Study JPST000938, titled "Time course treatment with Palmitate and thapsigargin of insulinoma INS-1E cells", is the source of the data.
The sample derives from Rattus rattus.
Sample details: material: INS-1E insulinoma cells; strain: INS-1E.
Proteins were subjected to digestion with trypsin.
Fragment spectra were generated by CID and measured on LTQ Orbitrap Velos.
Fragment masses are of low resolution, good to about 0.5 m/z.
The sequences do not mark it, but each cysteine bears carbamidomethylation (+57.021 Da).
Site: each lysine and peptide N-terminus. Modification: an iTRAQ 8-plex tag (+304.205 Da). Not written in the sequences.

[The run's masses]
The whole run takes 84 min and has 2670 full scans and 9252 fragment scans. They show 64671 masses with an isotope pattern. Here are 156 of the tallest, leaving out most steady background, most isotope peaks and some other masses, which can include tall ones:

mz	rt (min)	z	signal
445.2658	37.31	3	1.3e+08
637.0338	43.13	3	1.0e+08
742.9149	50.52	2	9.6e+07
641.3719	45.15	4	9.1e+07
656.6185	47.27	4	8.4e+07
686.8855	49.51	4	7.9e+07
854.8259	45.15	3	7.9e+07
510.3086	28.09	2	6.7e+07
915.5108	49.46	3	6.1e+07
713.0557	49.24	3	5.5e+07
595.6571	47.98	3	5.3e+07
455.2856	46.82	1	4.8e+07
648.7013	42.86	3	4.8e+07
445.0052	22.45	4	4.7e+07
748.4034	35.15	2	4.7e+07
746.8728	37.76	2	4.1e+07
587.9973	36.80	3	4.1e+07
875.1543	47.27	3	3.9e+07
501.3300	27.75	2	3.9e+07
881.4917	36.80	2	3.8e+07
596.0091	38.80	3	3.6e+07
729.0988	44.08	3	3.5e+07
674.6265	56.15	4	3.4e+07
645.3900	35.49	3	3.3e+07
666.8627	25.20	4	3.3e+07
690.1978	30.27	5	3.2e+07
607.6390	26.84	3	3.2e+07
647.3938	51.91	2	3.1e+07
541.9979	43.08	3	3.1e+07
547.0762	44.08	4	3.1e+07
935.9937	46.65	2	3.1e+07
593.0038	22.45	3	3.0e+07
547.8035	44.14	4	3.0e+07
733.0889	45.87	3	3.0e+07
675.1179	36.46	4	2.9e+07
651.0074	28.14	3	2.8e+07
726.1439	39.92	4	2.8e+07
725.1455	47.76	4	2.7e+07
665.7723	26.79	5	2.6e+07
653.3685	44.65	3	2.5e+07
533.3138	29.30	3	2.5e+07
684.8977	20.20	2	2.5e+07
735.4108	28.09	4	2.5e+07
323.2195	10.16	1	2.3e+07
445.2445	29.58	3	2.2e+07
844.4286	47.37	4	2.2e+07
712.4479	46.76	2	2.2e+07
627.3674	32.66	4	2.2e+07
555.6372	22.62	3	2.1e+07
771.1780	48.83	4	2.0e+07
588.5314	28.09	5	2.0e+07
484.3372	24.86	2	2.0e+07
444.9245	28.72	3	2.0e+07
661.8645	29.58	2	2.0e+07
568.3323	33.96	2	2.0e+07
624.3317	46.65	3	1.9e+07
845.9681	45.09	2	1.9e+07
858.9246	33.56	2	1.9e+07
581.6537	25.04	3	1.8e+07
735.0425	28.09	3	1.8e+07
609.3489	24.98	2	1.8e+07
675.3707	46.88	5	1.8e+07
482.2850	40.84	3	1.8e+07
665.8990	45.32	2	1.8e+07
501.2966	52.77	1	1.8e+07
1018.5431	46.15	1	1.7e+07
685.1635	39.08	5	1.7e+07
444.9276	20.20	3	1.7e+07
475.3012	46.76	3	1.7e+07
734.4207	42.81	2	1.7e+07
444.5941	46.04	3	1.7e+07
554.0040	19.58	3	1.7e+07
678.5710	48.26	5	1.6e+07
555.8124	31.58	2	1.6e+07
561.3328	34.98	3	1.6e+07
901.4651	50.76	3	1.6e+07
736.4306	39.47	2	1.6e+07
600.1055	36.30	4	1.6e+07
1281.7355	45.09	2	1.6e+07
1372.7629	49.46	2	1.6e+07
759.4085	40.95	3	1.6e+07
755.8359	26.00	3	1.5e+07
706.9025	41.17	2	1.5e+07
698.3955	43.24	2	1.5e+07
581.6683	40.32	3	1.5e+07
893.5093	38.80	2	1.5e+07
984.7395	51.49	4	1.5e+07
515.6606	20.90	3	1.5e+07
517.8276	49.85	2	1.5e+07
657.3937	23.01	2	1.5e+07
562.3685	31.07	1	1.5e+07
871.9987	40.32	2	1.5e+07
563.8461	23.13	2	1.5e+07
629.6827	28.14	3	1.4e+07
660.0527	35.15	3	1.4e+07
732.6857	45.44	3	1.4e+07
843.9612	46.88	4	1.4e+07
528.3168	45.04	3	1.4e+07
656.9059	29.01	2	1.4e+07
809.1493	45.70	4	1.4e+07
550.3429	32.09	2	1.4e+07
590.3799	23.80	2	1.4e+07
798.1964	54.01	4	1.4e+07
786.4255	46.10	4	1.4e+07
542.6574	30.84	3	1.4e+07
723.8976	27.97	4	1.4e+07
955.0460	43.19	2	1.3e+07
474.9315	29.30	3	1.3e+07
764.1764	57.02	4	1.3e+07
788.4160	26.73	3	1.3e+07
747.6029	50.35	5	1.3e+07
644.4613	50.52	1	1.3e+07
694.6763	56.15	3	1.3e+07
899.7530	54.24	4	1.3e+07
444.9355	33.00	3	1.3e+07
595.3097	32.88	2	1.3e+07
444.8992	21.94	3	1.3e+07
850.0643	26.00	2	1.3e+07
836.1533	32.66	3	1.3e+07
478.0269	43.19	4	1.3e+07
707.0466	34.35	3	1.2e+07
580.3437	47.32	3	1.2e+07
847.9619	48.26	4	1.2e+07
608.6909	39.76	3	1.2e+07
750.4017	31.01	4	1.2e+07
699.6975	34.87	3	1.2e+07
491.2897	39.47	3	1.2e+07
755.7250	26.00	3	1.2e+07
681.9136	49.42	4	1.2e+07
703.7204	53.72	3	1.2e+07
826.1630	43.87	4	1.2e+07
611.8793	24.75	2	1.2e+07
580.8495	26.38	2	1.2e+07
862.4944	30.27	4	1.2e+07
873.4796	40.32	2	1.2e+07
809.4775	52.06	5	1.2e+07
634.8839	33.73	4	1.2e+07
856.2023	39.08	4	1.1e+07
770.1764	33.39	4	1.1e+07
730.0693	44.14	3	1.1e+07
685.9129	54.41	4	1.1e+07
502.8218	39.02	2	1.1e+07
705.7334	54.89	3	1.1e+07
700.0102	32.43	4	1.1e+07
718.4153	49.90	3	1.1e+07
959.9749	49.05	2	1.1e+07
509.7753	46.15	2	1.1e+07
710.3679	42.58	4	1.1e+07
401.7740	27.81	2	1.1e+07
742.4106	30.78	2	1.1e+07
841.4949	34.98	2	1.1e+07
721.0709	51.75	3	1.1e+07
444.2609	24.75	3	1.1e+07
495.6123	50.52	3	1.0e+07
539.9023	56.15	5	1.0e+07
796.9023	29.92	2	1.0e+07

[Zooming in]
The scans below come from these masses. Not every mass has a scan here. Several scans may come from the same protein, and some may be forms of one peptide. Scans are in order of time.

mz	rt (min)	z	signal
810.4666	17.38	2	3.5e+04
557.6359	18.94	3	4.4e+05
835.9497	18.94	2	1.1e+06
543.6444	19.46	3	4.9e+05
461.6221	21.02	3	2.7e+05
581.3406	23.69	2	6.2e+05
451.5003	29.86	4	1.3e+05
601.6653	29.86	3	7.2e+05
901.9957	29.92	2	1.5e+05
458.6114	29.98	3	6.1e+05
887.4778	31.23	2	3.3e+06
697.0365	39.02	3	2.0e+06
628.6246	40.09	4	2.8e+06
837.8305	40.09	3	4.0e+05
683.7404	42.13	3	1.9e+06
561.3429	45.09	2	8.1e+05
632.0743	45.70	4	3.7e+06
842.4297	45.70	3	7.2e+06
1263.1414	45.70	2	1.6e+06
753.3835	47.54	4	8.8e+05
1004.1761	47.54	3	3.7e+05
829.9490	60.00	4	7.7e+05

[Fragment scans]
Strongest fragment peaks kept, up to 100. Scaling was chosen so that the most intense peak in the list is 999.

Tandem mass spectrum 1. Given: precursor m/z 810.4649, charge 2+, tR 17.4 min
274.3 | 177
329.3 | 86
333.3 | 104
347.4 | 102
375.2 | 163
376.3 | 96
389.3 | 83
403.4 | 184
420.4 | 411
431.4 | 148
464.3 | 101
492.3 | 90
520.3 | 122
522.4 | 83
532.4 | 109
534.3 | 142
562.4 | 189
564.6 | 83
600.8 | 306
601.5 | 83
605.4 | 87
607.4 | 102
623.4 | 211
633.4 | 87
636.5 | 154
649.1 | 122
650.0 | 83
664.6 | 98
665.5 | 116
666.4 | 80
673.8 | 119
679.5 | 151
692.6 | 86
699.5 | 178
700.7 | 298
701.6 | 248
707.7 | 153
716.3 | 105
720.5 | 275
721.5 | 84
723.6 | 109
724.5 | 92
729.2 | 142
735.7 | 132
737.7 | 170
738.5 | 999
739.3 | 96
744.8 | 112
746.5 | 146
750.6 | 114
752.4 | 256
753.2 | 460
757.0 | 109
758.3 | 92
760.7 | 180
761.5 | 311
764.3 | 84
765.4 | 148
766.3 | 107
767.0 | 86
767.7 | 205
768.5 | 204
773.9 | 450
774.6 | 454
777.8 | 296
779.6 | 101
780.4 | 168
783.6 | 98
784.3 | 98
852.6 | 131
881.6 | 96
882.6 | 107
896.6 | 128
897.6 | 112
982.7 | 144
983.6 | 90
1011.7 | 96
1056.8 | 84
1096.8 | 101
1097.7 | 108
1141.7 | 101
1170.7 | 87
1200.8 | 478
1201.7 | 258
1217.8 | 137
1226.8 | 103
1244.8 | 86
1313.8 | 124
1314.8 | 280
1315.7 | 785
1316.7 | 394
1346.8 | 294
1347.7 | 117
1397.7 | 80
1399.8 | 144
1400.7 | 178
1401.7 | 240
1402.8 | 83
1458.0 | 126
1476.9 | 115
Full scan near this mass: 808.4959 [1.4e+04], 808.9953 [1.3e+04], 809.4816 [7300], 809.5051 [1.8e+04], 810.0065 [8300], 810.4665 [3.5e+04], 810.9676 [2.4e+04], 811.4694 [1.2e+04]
Top hit: DKHVEEVR (prob. 65%)
Protein: Stathmin (Stmn1, P13668, Rattus norvegicus), if the peptide is right
Peak labels:
274.3	y2
403.4	y3
420.4	b1
532.4	y4
768.5	y6
852.6	b2
1200.8	y7
1201.7	y7 13C
1217.8	b5
1346.8	b6
1347.7	b6 13C

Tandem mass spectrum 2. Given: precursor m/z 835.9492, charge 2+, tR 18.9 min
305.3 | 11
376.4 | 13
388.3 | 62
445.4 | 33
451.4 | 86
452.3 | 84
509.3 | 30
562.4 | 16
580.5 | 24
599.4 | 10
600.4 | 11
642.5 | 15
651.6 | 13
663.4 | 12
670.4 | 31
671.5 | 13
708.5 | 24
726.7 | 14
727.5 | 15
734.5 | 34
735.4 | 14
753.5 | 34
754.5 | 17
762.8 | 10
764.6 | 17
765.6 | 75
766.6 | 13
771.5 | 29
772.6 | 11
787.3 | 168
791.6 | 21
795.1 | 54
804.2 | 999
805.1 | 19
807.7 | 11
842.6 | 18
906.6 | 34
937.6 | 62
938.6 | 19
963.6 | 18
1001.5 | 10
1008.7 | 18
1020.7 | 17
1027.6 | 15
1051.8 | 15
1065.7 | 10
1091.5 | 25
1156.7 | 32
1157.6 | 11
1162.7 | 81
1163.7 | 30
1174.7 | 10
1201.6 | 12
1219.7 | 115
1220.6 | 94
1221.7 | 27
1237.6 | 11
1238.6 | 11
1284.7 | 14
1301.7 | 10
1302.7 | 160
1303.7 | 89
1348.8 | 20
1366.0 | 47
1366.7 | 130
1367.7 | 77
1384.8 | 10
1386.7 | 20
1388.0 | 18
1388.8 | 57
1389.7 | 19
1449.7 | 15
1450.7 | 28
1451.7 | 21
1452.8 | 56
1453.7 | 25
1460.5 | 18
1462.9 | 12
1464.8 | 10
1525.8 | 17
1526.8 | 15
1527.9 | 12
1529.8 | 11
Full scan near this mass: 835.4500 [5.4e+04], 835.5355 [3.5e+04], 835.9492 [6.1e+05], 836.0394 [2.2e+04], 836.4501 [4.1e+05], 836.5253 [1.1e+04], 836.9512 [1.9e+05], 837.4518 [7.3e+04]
Top hit: M(+15.99)GPGATAGGAEK (prob. 99%)
Protein: Ras-related protein Rab-1A (Rab1A, Q6NYB7, Rattus norvegicus)
Peak labels:
451.4	y1
452.3	b1
509.3	b2
580.5	y2
708.5	y4
734.5	b5
735.4	b5 13C
765.6	y5
766.6	y5 13C
906.6	b7
937.6	y7
938.6	y7 13C
1091.5	b10
1162.7	y10
1163.7	y10 13C
1219.7	y11

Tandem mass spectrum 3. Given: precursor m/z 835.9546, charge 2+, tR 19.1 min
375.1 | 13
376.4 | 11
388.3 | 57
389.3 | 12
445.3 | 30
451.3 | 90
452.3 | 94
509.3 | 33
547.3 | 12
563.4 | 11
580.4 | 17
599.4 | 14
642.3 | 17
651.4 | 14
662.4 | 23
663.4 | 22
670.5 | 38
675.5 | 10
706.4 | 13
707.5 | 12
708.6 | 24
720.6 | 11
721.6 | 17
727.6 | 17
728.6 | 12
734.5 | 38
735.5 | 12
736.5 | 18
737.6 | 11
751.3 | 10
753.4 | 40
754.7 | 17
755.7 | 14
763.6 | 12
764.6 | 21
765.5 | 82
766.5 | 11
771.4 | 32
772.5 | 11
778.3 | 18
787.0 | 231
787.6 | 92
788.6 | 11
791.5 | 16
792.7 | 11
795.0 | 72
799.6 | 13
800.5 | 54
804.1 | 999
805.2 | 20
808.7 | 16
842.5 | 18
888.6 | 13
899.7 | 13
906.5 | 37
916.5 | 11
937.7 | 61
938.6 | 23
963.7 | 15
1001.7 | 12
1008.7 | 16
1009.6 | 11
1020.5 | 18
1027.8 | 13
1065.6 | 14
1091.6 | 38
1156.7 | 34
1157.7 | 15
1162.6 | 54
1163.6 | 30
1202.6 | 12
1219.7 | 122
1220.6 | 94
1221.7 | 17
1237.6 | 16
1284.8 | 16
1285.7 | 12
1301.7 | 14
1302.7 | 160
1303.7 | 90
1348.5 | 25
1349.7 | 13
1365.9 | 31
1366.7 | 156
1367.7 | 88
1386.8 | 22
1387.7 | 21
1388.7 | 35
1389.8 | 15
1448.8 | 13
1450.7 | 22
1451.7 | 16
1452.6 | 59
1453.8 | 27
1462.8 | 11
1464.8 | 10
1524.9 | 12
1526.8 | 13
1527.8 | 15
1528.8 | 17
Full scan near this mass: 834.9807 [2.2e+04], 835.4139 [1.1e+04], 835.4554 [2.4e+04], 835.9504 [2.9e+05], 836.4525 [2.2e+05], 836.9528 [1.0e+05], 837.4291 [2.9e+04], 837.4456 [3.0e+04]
The same precursor as scan 2 and at about the same time. Recurring here: scan 2's b7, b10, y1, y4, y5, y7, y10 and y11.
Top hit: M(+15.99)GPGATAGGAEK (prob. 99%)
Protein: Ras-related protein Rab-1A (Rab1A, Q6NYB7, Rattus norvegicus)
Peak labels:
451.3	y1
452.3	b1
509.3	b2
663.4	b4
708.6	y4
734.5	b5
735.5	b5 13C
765.5	y5
766.5	y5 13C
906.5	b7
937.7	y7
938.6	y7 13C
1091.6	b10
1162.6	y10
1163.6	y10 13C
1219.7	y11
1220.6	b11
1221.7	b11 13C

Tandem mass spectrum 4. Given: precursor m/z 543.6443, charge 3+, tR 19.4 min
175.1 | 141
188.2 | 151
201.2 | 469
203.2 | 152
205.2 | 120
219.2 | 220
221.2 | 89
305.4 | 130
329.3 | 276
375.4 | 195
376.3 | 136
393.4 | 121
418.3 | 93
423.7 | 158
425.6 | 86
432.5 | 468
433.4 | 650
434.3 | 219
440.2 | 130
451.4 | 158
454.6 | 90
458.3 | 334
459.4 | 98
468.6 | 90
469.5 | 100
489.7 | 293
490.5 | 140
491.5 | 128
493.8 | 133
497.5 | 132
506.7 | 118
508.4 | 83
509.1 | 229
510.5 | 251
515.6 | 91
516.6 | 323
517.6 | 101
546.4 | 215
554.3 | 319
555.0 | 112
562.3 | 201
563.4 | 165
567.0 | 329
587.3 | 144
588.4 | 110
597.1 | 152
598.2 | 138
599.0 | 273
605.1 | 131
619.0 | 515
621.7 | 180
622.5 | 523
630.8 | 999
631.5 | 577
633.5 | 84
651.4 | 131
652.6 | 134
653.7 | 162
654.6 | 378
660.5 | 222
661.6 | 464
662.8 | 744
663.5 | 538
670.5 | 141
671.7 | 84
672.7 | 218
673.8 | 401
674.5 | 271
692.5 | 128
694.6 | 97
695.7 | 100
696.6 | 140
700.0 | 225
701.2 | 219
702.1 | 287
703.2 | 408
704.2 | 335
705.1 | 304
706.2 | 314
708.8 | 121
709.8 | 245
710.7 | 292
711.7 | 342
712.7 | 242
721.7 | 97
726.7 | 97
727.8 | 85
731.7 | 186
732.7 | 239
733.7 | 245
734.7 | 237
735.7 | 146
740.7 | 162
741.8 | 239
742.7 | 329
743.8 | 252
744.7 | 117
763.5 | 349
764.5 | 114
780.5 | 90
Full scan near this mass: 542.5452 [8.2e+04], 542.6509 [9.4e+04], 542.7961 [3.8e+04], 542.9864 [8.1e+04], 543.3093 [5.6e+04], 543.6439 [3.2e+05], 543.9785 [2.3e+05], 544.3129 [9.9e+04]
Top hit: AGARPAQPSSRAR (prob. 30%)
Protein: Ankyrin repeat domain 60 (Ankrd60, A0A8I6GJA8, Rattus norvegicus), if the peptide is right
Peak labels:
489.7	y4
673.8	y6

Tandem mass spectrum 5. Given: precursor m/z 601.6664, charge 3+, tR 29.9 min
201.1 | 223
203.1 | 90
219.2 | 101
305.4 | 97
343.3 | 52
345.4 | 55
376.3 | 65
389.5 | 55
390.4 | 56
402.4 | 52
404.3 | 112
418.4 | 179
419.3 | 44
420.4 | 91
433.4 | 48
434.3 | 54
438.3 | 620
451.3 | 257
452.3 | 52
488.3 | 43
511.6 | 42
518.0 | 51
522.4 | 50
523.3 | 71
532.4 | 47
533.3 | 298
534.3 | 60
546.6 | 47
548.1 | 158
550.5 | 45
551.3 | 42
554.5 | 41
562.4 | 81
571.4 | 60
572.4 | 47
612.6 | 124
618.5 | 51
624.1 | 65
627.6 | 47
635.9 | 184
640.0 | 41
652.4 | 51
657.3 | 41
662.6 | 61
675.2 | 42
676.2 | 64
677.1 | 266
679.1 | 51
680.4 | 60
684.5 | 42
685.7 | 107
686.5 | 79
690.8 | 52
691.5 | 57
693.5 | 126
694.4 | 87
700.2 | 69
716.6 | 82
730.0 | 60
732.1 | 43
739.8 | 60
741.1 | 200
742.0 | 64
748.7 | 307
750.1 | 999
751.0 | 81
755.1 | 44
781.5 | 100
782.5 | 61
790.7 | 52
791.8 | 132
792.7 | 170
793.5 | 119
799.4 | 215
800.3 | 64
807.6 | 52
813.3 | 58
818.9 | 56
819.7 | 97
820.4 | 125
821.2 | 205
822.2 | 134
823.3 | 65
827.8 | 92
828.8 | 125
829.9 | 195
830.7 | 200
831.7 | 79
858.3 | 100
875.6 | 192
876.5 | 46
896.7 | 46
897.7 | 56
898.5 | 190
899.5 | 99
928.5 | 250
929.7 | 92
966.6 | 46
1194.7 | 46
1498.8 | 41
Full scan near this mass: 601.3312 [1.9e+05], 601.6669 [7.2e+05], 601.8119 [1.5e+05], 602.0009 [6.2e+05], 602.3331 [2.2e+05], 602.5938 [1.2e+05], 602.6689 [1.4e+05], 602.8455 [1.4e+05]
Top hit: IDRADFSNEK (prob. 99%)
Protein: Acylphosphatase-2 (Acyp2, P35745, Rattus norvegicus)
Peak labels:
345.4	b3^2
390.4	a1
418.4	b1
419.3	b1 13C
433.4	y1-H2O
434.3	y1-NH3
438.3	b5^2
451.3	y1
452.3	y1 13C
522.4	y6^2
533.3	b2
534.3	b2 13C
562.4	y2-H2O
612.6	b8^2
635.9	y8^2
677.1	b9^2
693.5	y9^2
781.5	y4
782.5	y4 13C
875.6	b5
876.5	b5 13C
928.5	y5
929.7	y5 13C

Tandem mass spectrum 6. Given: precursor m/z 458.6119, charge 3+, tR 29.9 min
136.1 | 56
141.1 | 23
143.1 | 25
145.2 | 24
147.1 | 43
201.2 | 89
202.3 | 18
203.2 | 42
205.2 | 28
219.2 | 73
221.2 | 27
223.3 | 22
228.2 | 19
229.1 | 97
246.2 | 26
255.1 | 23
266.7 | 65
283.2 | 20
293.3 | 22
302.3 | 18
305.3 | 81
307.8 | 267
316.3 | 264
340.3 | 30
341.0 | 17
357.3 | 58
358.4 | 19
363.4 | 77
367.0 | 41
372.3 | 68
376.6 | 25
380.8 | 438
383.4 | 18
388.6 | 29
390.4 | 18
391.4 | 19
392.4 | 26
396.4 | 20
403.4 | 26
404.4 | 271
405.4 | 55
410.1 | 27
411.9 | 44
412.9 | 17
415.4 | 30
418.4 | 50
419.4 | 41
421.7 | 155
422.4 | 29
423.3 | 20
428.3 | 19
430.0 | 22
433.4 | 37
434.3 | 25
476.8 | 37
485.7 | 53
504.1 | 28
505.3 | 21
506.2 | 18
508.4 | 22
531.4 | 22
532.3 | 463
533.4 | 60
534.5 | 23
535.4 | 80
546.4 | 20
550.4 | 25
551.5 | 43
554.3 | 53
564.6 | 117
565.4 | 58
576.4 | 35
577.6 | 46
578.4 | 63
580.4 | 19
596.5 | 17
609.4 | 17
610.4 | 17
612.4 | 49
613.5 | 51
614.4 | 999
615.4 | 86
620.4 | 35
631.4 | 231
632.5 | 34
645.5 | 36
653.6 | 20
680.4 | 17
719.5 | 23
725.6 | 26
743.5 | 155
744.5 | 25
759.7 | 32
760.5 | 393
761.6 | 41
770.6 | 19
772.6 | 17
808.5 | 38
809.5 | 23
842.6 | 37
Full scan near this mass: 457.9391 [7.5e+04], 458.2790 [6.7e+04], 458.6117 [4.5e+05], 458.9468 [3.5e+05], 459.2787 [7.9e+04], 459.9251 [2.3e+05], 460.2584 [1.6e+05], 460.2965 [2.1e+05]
Top hit: no peptide assigned

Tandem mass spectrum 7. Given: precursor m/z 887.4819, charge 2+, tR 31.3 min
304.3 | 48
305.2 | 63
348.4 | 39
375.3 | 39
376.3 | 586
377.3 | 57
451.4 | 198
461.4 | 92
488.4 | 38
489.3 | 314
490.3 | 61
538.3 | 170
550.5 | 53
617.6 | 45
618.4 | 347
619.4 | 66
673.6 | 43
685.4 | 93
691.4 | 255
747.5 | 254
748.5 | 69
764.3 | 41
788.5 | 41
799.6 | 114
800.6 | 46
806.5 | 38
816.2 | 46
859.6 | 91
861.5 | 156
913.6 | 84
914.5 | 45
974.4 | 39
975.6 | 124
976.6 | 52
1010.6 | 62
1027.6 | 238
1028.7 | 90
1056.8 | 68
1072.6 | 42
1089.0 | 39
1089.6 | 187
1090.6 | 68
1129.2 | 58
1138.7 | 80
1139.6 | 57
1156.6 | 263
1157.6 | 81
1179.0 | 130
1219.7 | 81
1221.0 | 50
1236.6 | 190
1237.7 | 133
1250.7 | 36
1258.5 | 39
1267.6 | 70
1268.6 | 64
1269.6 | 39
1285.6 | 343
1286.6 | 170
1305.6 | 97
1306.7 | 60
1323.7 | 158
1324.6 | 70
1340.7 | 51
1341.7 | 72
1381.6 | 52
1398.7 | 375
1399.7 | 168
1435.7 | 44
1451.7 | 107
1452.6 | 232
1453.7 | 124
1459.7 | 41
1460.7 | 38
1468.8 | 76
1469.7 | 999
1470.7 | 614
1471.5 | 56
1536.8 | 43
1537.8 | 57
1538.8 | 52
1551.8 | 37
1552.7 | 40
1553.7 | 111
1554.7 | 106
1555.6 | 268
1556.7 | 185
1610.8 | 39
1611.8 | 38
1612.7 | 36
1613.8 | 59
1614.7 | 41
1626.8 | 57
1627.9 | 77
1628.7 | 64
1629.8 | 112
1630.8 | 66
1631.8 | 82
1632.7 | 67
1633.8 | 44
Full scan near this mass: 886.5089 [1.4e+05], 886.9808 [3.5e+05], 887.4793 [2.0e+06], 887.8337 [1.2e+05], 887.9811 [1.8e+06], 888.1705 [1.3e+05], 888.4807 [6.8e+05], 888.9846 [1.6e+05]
Top hit: AIEENNNFSK (prob. 65%); ALEENNNFSK (prob. 35%)
The I/L forms fit the peaks equally well.
Protein: Stathmin (Stmn1, P13668, Rattus norvegicus) (or a close relative)
Peak labels under the best match:
348.4	a1
376.3	b1
377.3	b1 13C
451.4	y1
461.4	a2
489.3	b2
490.3	b2 13C
538.3	y2
618.4	b3
619.4	b3 13C
685.4	y3
747.5	b4
748.5	b4 13C
799.6	y4
800.6	y4 13C
861.5	b5
913.6	y5
914.5	y5 13C
975.6	b6
976.6	b6 13C
1010.6	y6-NH3
1027.6	y6
1028.7	y6 13C
1072.6	b7-NH3
1089.6	b7
1090.6	b7 13C
1138.7	y7-H2O
1156.6	y7
1157.6	y7 13C
1236.6	b8
1237.7	b8 13C
1267.6	y8-H2O
1285.6	y8
1286.6	y8 13C
1305.6	b9-H2O
1323.7	b9
1324.6	b9 13C
1398.7	y9
1399.7	y9 13C

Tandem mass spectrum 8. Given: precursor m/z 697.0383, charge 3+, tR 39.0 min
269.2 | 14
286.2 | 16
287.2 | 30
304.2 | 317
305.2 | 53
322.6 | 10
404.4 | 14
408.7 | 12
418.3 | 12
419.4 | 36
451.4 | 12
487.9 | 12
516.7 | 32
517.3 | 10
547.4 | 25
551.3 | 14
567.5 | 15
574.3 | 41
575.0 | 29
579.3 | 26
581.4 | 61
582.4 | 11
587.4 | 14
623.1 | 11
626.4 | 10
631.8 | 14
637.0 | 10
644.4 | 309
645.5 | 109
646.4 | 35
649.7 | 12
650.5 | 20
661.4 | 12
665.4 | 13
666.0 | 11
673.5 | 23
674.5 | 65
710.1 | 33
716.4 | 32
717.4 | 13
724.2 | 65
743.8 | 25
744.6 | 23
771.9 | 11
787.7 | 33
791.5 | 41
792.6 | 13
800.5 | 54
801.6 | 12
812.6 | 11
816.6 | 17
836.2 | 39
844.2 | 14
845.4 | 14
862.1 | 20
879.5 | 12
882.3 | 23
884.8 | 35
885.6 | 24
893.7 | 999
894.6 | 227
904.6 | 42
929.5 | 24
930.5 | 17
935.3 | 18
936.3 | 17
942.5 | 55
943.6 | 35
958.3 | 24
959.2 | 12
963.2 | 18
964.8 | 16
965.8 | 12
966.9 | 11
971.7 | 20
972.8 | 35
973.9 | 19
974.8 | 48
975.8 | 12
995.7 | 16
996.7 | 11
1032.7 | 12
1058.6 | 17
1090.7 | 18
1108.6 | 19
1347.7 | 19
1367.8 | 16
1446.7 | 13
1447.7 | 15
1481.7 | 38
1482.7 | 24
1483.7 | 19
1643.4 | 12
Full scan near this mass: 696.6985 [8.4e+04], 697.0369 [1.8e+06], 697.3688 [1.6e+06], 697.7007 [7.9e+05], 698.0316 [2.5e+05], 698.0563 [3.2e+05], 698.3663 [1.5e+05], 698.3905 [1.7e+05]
Top hit: NCVLLSRPEISPDER (prob. 99%)
Protein: SEC24 homolog D, COPII coat complex component (ENSRNOG00000070921, A0A8I6AII2, Rattus norvegicus)
Peak labels:
287.2	y2-NH3
304.2	y2
574.3	b7^2
579.3	b2
716.4	y6
717.4	y6 13C
787.7	b11^2
791.5	b4
792.6	b4 13C
893.7	b13^2
904.6	b5
942.5	y8
943.6	y8 13C
958.3	b14^2

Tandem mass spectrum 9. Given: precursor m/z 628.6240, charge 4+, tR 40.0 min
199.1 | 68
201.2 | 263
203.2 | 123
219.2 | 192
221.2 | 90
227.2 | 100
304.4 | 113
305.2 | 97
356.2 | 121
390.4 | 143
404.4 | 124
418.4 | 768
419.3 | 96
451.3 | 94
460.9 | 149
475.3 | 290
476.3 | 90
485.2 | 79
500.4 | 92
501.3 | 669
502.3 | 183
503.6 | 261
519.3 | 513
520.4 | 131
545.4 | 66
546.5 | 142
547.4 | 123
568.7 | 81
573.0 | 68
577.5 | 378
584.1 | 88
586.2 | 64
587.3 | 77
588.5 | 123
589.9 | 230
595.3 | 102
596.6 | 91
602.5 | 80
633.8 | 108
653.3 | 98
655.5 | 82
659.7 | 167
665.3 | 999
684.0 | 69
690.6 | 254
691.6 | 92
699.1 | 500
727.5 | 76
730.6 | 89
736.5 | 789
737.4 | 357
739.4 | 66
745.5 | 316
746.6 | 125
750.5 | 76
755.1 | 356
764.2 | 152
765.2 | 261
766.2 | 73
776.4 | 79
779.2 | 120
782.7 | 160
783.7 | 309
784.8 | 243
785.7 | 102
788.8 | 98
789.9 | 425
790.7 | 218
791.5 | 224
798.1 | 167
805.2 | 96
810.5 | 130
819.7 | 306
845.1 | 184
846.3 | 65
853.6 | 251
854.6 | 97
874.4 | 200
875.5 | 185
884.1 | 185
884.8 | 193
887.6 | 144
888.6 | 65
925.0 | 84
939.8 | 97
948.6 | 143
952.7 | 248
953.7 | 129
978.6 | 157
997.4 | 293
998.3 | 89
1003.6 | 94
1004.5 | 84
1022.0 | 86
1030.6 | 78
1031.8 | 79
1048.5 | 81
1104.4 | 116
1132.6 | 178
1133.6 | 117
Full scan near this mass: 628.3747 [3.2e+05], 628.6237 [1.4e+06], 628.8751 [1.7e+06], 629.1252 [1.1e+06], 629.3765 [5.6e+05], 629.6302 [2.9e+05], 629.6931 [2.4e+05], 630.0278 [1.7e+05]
Top hit: LTPEEEEILNKKR (prob. 99%)
Protein: Small ribosomal subunit protein eS8 (Rps8, P62243, Rattus norvegicus)
Peak labels:
390.4	a1
418.4	b1
419.3	b1 13C
501.3	b2-H2O
519.3	b2
520.4	b2 13C
577.5	y4^2
588.5	a3
665.3	y11^3
690.6	y6^2
699.1	y12^3
727.5	b4-H2O
745.5	b4
746.6	b4 13C
755.1	y7^2
819.7	y8^2
874.4	b5
884.1	y9^2
948.6	y10^2
997.4	y11^2
1003.6	b6
1132.6	b7
1133.6	b7 13C

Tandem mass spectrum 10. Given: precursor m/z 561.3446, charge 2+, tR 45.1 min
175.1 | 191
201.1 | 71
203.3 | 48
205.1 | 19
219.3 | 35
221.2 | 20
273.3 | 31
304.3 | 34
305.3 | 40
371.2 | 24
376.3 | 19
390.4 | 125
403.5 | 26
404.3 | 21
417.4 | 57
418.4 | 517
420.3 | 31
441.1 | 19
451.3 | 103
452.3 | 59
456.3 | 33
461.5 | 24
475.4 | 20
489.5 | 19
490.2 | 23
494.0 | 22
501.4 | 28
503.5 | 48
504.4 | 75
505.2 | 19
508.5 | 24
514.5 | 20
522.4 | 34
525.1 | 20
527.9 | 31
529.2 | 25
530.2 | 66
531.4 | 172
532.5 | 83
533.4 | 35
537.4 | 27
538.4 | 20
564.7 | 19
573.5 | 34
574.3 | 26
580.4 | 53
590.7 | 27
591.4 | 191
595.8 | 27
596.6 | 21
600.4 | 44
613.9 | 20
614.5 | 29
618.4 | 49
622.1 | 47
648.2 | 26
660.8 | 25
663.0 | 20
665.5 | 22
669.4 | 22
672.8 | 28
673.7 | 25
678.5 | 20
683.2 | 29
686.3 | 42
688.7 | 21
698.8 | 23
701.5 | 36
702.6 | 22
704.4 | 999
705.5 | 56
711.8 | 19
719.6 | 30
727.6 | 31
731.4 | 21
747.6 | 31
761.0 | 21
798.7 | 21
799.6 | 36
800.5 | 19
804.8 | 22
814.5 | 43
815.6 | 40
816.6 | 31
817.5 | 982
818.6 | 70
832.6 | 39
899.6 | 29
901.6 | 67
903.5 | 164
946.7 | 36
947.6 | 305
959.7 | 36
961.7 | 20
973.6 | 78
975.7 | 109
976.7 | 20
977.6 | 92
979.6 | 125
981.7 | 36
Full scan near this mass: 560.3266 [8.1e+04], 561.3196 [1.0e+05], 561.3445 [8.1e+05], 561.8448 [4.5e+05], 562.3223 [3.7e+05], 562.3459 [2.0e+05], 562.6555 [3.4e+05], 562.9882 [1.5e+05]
Top hit: ILSTIDR (prob. 99%)
Protein: 26S proteasome regulatory subunit 6B (Psmc4, Q63570, Rattus norvegicus)
Peak labels:
175.1	y1
390.4	a1
418.4	b1
503.5	a2
504.4	y4
505.2	y4 13C
531.4	b2
591.4	y5
600.4	b3-H2O
618.4	b3
701.5	b4-H2O
702.6	b4-H2O 13C
704.4	y6
705.5	y6 13C
719.6	b4
814.5	b5-H2O
832.6	b5
947.6	b6

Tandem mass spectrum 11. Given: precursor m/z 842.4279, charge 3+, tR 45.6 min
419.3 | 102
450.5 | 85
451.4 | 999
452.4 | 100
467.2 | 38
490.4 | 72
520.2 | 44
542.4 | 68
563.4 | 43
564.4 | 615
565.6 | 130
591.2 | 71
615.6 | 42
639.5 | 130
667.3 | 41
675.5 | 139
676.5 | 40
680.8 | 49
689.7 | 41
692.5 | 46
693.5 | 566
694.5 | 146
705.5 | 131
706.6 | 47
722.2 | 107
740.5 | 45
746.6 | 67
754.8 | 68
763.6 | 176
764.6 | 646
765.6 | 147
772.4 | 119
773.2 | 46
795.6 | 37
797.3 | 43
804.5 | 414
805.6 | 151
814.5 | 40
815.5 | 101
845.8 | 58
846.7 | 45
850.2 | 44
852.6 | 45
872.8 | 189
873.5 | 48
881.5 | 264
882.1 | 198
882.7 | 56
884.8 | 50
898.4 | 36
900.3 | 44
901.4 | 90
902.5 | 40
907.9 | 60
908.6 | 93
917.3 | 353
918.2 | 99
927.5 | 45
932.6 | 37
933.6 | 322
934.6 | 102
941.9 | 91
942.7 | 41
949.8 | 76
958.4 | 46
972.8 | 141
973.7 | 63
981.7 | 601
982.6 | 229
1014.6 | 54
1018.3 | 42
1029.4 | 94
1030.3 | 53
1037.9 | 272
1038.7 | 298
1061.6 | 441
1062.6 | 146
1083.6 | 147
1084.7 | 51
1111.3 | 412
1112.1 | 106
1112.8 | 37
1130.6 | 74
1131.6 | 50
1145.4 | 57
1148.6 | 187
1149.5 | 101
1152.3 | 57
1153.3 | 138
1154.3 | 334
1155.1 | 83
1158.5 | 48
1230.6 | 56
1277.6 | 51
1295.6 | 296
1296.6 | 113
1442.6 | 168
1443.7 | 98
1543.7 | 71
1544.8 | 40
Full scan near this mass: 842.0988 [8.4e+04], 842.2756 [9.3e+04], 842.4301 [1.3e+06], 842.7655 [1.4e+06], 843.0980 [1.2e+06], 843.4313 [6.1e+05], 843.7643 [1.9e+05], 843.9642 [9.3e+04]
Top hit: NATNVEQSFM(+15.99)TM(+15.99)AAEIK (prob. 99%)
Protein: Ras-related protein Rab-1A (Rab1A, Q6NYB7, Rattus norvegicus)
Peak labels:
419.3	b1
451.4	y1
452.4	y1 13C
490.4	b2
542.4	y7^2
563.4	a3
564.4	y2
565.6	y2 13C
639.5	b9-H2O^2
675.5	y3-H2O
693.5	y3
694.5	y3 13C
705.5	b4
706.6	b4 13C
722.2	b10^2
746.6	y4-H2O
763.6	b11-H2O^2
764.6	y4
765.6	y4 13C
772.4	b11^2
804.5	b5
805.6	b5 13C
881.5	b13^2
917.3	b14^2
933.6	b6
934.6	b6 13C
981.7	b15^2
982.6	y6
1037.9	b16^2
1061.6	b7
1062.6	b7 13C
1083.6	y7
1084.7	y7 13C
1130.6	b8-H2O
1148.6	b8
1149.5	b8 13C
1230.6	y8
1277.6	b9-H2O
1295.6	b9
1296.6	b9 13C
1442.6	b10
1443.7	b10 13C
1543.7	b11
1544.8	b11 13C

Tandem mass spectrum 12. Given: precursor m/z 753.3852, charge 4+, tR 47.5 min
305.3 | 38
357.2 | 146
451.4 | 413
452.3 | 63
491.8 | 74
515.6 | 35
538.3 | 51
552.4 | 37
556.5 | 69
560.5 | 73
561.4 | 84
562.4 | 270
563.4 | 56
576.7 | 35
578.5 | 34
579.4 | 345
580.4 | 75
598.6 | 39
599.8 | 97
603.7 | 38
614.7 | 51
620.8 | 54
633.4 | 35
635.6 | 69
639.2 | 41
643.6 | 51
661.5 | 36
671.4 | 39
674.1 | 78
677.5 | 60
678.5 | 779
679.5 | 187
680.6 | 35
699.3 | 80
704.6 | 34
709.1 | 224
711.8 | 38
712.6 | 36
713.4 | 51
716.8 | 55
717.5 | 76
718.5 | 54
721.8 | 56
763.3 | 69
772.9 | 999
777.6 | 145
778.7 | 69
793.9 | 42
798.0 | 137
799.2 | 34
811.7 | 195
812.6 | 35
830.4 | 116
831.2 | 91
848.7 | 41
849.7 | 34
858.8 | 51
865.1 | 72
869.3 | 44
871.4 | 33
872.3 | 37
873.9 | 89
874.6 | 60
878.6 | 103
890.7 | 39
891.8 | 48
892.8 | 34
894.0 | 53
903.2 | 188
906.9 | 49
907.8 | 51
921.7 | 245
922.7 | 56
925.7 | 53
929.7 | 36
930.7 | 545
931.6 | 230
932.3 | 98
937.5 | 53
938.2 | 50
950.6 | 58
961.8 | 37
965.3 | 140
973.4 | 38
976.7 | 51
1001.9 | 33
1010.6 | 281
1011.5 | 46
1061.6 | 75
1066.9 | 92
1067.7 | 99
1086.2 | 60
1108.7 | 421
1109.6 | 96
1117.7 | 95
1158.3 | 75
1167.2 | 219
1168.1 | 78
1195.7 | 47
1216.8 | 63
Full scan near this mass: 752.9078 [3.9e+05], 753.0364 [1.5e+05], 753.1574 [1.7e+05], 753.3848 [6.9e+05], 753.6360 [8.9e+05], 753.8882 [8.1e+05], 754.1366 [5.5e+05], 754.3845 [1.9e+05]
Top hit: M(+15.99)GFCTDREDINSLCLTVVQK (prob. 99%)
Protein: Hydroxymethylglutaryl-CoA synthase, cytoplasmic (Hmgcs1, P17425, Rattus norvegicus)
Peak labels:
451.4	y1
561.4	y2-H2O
562.4	y2-NH3
563.4	y2-NH3 13C
579.4	y2
580.4	y2 13C
661.5	y3-NH3
678.5	y3
679.5	y3 13C
772.9	b10^2
777.6	y4
778.7	y4 13C
830.4	b11^2
873.9	b12^2
878.6	y5
903.2	y13-H2O^2
921.7	b13-H2O^2
930.7	b13^2
1010.6	b14^2
1066.9	b15^2
1108.7	b16-H2O^2
1117.7	b16^2
1167.2	b17^2

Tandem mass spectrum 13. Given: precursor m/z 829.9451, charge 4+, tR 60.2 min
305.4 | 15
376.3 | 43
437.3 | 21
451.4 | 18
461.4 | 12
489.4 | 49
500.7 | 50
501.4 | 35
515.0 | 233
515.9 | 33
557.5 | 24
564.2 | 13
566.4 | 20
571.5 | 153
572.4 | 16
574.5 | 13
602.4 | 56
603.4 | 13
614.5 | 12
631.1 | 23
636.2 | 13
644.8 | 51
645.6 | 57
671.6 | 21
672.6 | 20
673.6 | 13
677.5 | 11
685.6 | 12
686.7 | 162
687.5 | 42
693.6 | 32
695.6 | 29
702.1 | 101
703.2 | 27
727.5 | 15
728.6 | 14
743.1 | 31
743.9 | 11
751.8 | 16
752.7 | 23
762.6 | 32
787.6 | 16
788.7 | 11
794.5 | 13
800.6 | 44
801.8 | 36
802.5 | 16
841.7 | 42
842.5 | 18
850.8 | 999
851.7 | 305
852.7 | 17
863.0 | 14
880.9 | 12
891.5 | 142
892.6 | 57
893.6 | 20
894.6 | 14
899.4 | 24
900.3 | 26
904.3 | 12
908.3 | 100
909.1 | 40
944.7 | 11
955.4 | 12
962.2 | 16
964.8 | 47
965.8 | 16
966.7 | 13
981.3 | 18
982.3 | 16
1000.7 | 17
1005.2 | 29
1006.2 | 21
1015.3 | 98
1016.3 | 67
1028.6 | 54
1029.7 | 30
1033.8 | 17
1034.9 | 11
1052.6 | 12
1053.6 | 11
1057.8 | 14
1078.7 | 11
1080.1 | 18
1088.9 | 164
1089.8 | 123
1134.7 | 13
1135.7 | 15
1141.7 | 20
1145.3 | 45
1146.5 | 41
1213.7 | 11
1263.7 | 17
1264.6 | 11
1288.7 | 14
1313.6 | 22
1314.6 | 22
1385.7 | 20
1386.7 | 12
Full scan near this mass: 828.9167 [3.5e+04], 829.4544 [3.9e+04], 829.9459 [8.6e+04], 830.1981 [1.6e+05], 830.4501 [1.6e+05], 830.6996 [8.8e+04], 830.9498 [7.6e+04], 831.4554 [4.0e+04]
Top hit: ALLCEHLFTLDPTVPPLPFREEVYR (prob. 99%)
Protein: Fatty-acid amide hydrolase 1 (Faah, P97612, Rattus norvegicus)
Peak labels:
376.3	b1
437.3	y3
489.4	b2
515.0	b6^2
566.4	y4
571.5	b7^2
602.4	b3
603.4	b3 13C
686.7	b9-H2O^2
702.1	y11^2
762.6	b4
850.8	y14^2
891.5	b5
892.6	b5 13C
908.3	y15^2 or b13^2
1015.3	y17^2
1028.6	b6
1029.7	b6 13C
1088.9	y18^2
1141.7	b7
1145.3	y19^2

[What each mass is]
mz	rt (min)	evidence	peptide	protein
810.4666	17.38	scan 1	DKHVEEVR (uncertain)	Stmn1, if the peptide is right
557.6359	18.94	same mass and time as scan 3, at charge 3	M(+15.99)GPGATAGGAEK	Rab1A
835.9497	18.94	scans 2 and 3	M(+15.99)GPGATAGGAEK	Rab1A
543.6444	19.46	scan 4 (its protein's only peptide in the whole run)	AGARPAQPSSRAR (only a guess)	Ankrd60, if the peptide is right (rests on one peptide)
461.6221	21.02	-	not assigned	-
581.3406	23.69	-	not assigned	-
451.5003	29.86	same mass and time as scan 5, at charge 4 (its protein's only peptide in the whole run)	IDRADFSNEK	Acyp2 (rests on one peptide)
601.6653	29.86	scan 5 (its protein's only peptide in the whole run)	IDRADFSNEK	Acyp2 (rests on one peptide)
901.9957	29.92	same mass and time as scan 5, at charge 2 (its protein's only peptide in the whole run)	IDRADFSNEK	Acyp2 (rests on one peptide)
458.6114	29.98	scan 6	not assigned	-
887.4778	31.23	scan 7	AIEENNNFSK (I or L uncertain)	Stmn1 (or a close relative)
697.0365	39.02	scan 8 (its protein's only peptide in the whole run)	NCVLLSRPEISPDER	SEC24 homolog D, COPII coat complex component (A0A8I6AII2) (rests on one peptide)
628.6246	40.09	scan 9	LTPEEEEILNKKR	Rps8
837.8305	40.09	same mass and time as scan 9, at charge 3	LTPEEEEILNKKR	Rps8
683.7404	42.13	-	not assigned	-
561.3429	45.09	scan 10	ILSTIDR	Psmc4
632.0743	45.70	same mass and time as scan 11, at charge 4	NATNVEQSFM(+15.99)TM(+15.99)AAEIK	Rab1A
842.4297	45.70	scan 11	NATNVEQSFM(+15.99)TM(+15.99)AAEIK	Rab1A
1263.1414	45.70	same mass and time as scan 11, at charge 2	NATNVEQSFM(+15.99)TM(+15.99)AAEIK	Rab1A
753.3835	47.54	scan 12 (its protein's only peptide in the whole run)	M(+15.99)GFCTDREDINSLCLTVVQK	Hmgcs1 (rests on one peptide)
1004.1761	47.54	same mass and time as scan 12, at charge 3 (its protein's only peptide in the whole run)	M(+15.99)GFCTDREDINSLCLTVVQK	Hmgcs1 (rests on one peptide)
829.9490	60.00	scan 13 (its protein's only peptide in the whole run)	ALLCEHLFTLDPTVPPLPFREEVYR	Faah (rests on one peptide)

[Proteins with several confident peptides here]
- Scans 2, 3 and 11: 2 peptides of Ras-related protein Rab-1A (Rab1A, Q6NYB7, Rattus norvegicus). These scans cover residues 157-173 and 176-187 of its 205 residues.